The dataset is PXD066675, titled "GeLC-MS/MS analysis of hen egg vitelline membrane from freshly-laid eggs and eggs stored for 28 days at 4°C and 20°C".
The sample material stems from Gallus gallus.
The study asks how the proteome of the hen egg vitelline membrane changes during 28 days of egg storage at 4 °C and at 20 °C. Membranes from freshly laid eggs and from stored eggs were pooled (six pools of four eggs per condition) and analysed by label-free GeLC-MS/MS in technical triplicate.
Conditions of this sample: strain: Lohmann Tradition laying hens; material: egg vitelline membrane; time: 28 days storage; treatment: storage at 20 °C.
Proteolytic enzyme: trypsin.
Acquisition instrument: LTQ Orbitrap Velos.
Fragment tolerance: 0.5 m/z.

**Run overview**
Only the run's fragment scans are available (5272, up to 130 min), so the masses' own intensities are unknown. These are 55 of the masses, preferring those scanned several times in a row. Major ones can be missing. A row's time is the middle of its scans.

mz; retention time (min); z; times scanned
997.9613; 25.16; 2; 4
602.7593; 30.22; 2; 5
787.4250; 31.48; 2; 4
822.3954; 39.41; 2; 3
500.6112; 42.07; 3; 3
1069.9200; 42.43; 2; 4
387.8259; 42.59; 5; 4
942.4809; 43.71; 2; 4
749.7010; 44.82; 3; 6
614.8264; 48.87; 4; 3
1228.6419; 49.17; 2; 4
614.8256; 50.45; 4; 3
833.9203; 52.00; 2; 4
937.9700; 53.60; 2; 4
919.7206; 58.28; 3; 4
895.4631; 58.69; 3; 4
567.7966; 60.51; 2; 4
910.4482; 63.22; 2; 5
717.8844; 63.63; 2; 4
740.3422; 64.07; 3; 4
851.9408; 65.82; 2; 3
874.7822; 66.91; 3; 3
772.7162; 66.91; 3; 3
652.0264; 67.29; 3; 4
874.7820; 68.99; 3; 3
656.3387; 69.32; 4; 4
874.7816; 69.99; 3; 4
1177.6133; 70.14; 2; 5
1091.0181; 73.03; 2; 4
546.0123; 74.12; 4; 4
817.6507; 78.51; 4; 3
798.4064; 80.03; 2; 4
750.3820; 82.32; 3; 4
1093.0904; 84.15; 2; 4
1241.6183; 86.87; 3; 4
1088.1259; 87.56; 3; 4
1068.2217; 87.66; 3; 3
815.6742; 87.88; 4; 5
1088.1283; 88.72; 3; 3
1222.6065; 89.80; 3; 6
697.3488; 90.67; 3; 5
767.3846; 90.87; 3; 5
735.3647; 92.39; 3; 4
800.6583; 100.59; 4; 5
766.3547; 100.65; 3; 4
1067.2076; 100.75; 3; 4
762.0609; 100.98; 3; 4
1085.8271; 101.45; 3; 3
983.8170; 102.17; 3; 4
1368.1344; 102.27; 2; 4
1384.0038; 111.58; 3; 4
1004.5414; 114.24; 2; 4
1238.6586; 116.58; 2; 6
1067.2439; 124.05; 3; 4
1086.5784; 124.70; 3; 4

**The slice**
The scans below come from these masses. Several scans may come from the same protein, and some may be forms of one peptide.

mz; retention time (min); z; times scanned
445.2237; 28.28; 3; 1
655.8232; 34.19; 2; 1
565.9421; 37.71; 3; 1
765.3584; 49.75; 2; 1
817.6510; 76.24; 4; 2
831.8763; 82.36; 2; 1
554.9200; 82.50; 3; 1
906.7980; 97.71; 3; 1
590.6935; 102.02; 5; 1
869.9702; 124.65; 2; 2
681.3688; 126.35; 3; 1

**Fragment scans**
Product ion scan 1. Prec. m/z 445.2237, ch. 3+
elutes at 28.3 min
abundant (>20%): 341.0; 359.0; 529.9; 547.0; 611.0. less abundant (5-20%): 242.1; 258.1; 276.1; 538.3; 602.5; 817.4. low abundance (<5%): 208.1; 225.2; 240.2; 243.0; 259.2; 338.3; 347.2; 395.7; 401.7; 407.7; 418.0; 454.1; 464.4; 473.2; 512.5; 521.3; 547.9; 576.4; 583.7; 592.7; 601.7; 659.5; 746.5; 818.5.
Peaks accounted for: 225.2 b_2-NH3, 242.1 b_2, 258.1 y_2-H2O, 276.1 y_2, 359.0 y_9-H2O^3, 529.9 b_9^2, 547.0 y_9^2, 576.4 y_5, 611.0 y_10^2
Peptide candidates:
1. IQWC[+57.0215]AVGKDEK [99%]
Protein: Ovotransferrin (P02789)

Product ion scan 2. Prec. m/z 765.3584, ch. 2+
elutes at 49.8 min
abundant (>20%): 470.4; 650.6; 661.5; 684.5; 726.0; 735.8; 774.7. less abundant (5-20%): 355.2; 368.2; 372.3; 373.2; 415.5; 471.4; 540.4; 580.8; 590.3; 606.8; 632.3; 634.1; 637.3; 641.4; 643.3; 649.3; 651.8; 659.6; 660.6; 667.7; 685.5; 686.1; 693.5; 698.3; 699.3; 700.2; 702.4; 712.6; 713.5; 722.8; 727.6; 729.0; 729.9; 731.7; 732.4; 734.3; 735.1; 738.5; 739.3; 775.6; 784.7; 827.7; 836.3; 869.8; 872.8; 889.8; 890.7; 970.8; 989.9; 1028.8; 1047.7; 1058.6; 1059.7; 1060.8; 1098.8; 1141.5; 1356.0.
Peaks accounted for: 355.2 b_3-NH3, 372.3 b_3, 415.5 y_3-NH3, 637.3 y_10^2, 641.4 b_5, 661.5 y_5, 738.5 b_6-H2O, 774.7 y_6, 775.6 y_6 M+1, 872.8 y_7-NH3, 889.8 y_7, 970.8 b_8, 1098.8 b_9, 1356.0 b_11
Peptide candidates:
1. C[+39.9949]NNLRDLTQQER [70%]
2. something unlisted [30%]
Protein: Ovotransferrin (P02789), if the peptide is right

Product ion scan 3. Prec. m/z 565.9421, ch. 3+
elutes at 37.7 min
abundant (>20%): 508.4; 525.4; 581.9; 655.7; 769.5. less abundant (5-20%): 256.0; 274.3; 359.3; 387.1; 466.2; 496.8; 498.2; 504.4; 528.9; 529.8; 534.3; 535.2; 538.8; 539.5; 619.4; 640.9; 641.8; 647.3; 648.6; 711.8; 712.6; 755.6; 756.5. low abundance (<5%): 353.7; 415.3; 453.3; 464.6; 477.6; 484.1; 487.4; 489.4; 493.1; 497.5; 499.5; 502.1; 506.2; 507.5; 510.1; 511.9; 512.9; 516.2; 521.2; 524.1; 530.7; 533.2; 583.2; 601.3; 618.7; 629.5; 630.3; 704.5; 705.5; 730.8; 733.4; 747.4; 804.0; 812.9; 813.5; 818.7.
Peaks accounted for: 496.8 y_8^2, 525.4 y_9^2, 534.3 b_5 or b_10^2, 581.9 y_10^2, 619.4 a_6, 647.3 b_6, 655.7 y_11^2, 711.8 y_12^2, 769.5 y_13^2
Peptide candidates:
1. ASDLFLGSM[+15.9949]EPSRNR [99%]
Protein: OvoglobulinG2 type AA (G2, I0J172)

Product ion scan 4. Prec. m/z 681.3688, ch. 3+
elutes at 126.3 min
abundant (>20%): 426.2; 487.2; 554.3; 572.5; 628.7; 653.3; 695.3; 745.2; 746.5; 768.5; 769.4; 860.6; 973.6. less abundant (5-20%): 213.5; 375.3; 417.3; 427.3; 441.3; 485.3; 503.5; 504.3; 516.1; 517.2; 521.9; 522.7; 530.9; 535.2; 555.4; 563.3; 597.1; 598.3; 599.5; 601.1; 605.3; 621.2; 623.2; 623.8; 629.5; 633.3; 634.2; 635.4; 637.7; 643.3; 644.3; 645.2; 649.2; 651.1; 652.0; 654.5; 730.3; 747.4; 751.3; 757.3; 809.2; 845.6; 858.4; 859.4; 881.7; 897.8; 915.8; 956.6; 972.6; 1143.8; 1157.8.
Peaks accounted for: 426.2 y_4, 427.3 y_4 M+1, 441.3 y_8^2, 521.9 b_9-H2O^2, 530.9 b_9^2, 535.2 y_10^2, 554.3 y_5, 555.4 y_5 M+1, 572.5 b_10-H2O^2, 628.7 b_11-H2O^2, 653.3 y_6, 654.5 y_6 M+1, 695.3 b_12^2, 730.3 b_6-NH3, 745.2 b_13^2, 768.5 y_7, 809.2 b_14^2, 860.6 b_7, 881.7 y_8, 915.8 y_16^2, 973.6 b_8
Peptide candidates:
1. LVYENQLISTIDVQPGPR [99%]
Protein: Zona pellucida glycoprotein 1 (ZP1, A0A8V0Z7G6)

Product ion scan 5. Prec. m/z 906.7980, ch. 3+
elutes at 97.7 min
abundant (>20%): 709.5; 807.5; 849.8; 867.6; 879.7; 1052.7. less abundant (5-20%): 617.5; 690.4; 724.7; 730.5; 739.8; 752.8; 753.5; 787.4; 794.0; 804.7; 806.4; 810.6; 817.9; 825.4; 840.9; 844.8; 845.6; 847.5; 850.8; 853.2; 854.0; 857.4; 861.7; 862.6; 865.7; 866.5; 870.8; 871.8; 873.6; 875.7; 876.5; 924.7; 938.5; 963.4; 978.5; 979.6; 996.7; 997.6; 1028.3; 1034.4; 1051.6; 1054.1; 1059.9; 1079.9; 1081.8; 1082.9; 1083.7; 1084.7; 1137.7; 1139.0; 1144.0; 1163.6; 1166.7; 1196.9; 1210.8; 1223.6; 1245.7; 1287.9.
Peaks accounted for: 709.5 y_6, 810.6 y_7, 867.6 b_9, 938.5 b_10, 996.7 y_9, 997.6 y_9 M+1, 1051.6 b_11, 1054.1 b_22^2, 1059.9 y_20^2, 1083.7 y_10, 1084.7 y_10 M+1, 1196.9 y_11, 1223.6 b_13
Peptide candidates:
1. GGANPGFHEAIGDVLSLSVSTPSHLQK [90%]
Protein: Angiotensin-converting enzyme (ACE, Q10751)

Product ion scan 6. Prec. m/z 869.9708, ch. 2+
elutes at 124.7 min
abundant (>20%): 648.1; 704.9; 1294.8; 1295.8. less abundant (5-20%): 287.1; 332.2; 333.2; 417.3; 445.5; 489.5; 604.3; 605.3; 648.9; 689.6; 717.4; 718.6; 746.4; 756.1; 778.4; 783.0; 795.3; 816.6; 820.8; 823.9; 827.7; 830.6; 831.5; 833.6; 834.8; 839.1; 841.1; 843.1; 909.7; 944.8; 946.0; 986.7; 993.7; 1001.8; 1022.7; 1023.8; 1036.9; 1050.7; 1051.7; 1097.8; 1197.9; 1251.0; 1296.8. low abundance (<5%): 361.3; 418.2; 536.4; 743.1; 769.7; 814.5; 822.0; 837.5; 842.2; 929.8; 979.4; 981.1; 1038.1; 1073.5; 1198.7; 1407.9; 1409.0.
Peaks accounted for: 332.2 b_3, 361.3 y_2, 417.3 a_4, 445.5 b_4, 489.5 y_3, 604.3 y_4, 605.3 y_4 M+1, 648.1 y_10^2, 689.6 b_6, 704.9 y_11^2, 717.4 y_5, 746.4 b_7, 830.6 y_6, 831.5 y_6 M+1, 909.7 b_8, 993.7 y_7, 1022.7 b_9, 1023.8 b_9 M+1, 1050.7 y_8, 1197.9 y_9, 1251.0 b_11, 1294.8 y_10, 1295.8 y_10 M+1, 1407.9 y_11, 1409.0 y_11 M+1
Peptide candidates:
1. IAFLPFGYLIDQWR [99%]
Protein: Angiotensin-converting enzyme (ACE, Q10751)

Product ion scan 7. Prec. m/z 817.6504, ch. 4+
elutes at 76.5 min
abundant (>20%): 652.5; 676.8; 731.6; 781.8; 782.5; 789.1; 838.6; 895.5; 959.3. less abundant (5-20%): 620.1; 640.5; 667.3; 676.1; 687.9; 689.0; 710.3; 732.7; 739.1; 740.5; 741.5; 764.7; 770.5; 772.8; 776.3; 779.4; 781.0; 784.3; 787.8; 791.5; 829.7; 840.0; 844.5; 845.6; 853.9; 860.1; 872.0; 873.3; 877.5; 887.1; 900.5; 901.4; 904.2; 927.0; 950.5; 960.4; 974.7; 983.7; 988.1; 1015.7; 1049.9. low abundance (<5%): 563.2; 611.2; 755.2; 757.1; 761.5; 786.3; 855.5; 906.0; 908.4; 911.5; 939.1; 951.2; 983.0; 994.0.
Peaks accounted for: 652.5 y_11^2, 687.9 y_12^2, 731.6 y_13^2, 740.5 b_14^2, 838.6 y_15^2, 855.5 b_8, 959.3 y_17^2
Peptide candidates:
1. ADLHVDM[+15.9949]GPDGNLQLLTSAC[+57.0215]RPTVQAQSTR [98%]
Protein: OvoglobulinG2 type AA (G2, I0J172)

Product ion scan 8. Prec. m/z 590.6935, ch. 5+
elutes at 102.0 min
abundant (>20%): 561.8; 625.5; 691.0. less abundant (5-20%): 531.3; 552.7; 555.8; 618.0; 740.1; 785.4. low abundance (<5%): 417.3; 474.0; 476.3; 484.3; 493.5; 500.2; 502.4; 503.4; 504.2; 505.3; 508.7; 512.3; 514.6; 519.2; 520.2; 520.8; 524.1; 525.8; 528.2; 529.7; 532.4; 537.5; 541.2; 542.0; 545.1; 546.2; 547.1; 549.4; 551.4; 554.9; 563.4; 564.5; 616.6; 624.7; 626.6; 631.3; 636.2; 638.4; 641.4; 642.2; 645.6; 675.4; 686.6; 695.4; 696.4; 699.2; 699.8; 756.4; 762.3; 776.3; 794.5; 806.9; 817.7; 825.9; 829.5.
Peaks accounted for: 618.0 y_16^3, 625.5 y_11^2, 785.4 b_14-H2O^2 or a_7
Peptide candidates:
1. ATPC[+57.0215]YYGNTATVQC[+57.0215]LPEGHFVLVVPR [90%]
Protein: Zona pellucida glycoprotein 1 (ZP1, A0A8V0Z7G6)

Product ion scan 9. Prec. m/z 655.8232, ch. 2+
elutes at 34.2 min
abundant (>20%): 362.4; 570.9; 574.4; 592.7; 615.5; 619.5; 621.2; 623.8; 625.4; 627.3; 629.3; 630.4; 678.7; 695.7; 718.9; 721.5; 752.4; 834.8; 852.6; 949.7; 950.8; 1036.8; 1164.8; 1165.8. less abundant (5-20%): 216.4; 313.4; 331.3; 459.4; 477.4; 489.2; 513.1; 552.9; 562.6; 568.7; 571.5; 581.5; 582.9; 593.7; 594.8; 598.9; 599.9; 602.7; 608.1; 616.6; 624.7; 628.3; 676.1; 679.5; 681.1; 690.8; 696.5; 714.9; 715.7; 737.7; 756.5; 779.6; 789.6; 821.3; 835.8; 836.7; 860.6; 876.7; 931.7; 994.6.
Peaks accounted for: 313.4 b_3-H2O, 331.3 b_3, 362.4 y_3, 459.4 b_4, 477.4 y_4, 574.4 b_5, 721.5 b_6, 852.6 y_7, 931.7 b_8-H2O, 949.7 b_8, 950.8 b_8 M+1, 1036.8 b_9, 1164.8 b_10, 1165.8 b_10 M+1
Peptide candidates:
1. GIC[+57.0215]KDFLDSKQ [99%]
Protein: Cochlin (COCH, O42163)

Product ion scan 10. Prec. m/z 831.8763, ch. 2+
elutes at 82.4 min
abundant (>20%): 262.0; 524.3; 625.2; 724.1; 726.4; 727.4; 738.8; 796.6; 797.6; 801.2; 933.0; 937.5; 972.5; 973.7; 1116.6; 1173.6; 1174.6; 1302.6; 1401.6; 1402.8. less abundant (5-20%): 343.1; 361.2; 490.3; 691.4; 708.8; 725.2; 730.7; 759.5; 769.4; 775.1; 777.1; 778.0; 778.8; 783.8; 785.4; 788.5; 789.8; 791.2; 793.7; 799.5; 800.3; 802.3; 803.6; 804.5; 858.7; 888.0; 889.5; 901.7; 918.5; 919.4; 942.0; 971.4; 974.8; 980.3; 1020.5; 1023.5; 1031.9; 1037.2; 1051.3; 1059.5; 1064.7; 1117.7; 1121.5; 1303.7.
Peaks accounted for: 361.2 b_3, 490.3 b_4, 524.3 y_4, 625.2 y_5, 691.4 b_7, 726.4 y_6, 727.4 y_6 M+1, 937.5 b_9, 972.5 y_8, 973.7 y_8 M+1, 1020.5 b_10-H2O, 1059.5 y_9, 1116.6 y_10, 1117.7 y_10 M+1, 1121.5 b_11-H2O, 1173.6 y_11, 1174.6 y_11 M+1, 1302.6 y_12, 1303.7 y_12 M+1, 1401.6 b_13, 1402.8 b_13 M+1
Peptide candidates:
1. C[+57.0215]SLEGGSFVTTFDSR [99%]
Protein: Mucin-6 (MUC6, F1NBL0)

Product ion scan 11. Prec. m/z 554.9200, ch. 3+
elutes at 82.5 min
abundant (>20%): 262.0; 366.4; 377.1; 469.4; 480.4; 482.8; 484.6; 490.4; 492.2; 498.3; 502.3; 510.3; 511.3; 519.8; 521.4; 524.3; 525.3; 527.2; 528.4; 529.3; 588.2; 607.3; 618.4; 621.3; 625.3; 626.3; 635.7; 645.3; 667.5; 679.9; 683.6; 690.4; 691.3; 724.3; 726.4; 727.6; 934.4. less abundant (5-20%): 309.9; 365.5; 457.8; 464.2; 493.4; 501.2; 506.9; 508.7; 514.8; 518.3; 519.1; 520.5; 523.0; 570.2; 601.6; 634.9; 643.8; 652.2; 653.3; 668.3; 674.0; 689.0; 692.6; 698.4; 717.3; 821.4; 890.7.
Same neutral mass as scan 10, in a different charge state and at about the same time. Shared peaks include scan 10's b_4, y_4, y_5 and y_6.
Peaks accounted for: 262.0 y_2, 377.1 y_3, 469.4 b_9^2, 490.4 b_4, 519.8 b_10^2, 524.3 y_4, 570.2 b_11^2, 607.3 y_5-H2O, 625.3 y_5, 643.8 b_12^2, 652.2 y_12^2, 726.4 y_6
Peptide candidates:
1. C[+57.0215]SLEGGSFVTTFDSR [99%]
Protein: Mucin-6 (MUC6, F1NBL0)

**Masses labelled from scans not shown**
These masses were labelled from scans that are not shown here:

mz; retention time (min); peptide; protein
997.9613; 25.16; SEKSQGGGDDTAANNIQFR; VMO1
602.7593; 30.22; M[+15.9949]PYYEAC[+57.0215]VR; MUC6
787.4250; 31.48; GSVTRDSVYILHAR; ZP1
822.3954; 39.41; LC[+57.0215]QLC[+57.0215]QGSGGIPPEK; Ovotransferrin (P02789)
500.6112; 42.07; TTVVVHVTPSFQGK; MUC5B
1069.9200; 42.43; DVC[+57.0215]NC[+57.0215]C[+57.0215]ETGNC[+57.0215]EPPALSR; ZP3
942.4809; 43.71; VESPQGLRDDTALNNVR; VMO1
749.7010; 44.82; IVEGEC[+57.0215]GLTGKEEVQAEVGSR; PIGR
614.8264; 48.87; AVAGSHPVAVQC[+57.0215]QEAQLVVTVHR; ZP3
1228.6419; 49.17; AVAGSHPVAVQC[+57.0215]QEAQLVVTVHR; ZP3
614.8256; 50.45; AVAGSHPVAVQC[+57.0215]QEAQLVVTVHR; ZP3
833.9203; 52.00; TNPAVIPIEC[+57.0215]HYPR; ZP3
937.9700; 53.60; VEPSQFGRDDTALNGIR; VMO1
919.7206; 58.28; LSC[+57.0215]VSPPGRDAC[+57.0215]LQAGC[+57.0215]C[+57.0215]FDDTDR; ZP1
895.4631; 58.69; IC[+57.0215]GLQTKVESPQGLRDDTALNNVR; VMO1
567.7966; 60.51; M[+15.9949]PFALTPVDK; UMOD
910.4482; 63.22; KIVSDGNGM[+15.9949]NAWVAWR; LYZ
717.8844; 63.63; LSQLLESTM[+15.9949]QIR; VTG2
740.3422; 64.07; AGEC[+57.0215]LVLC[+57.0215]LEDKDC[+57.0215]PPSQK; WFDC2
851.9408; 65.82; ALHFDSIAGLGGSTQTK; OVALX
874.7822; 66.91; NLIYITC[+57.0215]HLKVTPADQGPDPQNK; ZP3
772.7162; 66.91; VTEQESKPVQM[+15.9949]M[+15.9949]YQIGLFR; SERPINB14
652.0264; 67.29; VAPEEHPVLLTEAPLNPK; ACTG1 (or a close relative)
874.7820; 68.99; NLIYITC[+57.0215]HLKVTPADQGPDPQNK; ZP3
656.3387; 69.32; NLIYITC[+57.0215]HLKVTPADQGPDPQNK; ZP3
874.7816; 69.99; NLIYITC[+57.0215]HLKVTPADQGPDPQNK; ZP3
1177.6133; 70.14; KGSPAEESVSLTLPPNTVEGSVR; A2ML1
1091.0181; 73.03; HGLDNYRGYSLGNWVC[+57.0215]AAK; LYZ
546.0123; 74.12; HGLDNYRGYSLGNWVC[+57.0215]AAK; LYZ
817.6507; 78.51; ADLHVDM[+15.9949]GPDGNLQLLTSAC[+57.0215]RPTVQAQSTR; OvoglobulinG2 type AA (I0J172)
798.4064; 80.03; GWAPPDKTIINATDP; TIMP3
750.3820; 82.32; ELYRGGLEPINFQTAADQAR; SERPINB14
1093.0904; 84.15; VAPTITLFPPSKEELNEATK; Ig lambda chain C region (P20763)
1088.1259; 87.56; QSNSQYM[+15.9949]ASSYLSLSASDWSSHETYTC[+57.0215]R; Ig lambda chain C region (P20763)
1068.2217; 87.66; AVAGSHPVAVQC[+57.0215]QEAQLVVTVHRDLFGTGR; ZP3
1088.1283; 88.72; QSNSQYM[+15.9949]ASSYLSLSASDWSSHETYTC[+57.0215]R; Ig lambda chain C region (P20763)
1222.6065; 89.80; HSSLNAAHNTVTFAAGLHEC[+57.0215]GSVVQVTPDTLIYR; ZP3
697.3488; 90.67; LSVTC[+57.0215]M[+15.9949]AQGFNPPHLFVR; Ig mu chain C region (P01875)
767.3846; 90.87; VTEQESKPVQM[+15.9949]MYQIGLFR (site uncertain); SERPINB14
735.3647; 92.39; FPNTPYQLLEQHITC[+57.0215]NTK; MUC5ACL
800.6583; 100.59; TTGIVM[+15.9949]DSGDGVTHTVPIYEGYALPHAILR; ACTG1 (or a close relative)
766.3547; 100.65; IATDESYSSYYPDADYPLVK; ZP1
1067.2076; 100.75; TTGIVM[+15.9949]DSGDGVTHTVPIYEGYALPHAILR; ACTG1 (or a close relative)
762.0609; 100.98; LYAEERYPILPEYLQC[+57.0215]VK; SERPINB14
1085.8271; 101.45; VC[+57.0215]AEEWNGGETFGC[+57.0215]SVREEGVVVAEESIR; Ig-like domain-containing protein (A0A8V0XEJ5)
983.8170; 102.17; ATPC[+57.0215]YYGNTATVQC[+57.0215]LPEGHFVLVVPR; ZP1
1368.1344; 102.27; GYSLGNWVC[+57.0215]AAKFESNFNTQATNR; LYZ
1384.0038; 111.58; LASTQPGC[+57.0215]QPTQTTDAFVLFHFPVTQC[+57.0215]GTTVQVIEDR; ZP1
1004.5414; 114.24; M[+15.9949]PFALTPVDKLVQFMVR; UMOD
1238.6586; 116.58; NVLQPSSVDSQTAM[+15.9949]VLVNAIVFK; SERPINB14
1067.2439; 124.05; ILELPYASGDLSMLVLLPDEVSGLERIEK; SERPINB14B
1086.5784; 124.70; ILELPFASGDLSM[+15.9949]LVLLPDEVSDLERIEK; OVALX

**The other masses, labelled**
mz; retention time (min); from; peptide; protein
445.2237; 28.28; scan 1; IQWC[+57.0215]AVGKDEK; Ovotransferrin (P02789)
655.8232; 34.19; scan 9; GIC[+57.0215]KDFLDSKQ; COCH
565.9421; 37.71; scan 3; ASDLFLGSM[+15.9949]EPSRNR; OvoglobulinG2 type AA (I0J172)
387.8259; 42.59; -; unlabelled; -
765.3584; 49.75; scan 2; C[+39.9949]NNLRDLTQQER (uncertain); Ovotransferrin (P02789), if the peptide is right
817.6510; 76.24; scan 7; ADLHVDM[+15.9949]GPDGNLQLLTSAC[+57.0215]RPTVQAQSTR; OvoglobulinG2 type AA (I0J172)
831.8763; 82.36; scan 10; C[+57.0215]SLEGGSFVTTFDSR; MUC6
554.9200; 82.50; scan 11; C[+57.0215]SLEGGSFVTTFDSR; MUC6
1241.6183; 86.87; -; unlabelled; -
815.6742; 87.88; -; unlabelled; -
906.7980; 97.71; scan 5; GGANPGFHEAIGDVLSLSVSTPSHLQK; ACE
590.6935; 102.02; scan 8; ATPC[+57.0215]YYGNTATVQC[+57.0215]LPEGHFVLVVPR; ZP1
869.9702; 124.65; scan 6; IAFLPFGYLIDQWR; ACE
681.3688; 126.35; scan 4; LVYENQLISTIDVQPGPR; ZP1

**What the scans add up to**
- Scans 3 and 7: 2 peptides of OvoglobulinG2 type AA (G2, I0J172). These scans cover residues 52-66 and 111-140 of its 439 residues.
- Scans 4 and 8: 2 peptides of Zona pellucida glycoprotein 1 (ZP1, A0A8V0Z7G6). These scans cover residues 679-704 and 755-772 of its 1100 residues.
- Scans 5 and 6: 2 peptides of Angiotensin-converting enzyme (ACE, Q10751). These scans cover residues 396-422 and 448-461 of its 1281 residues.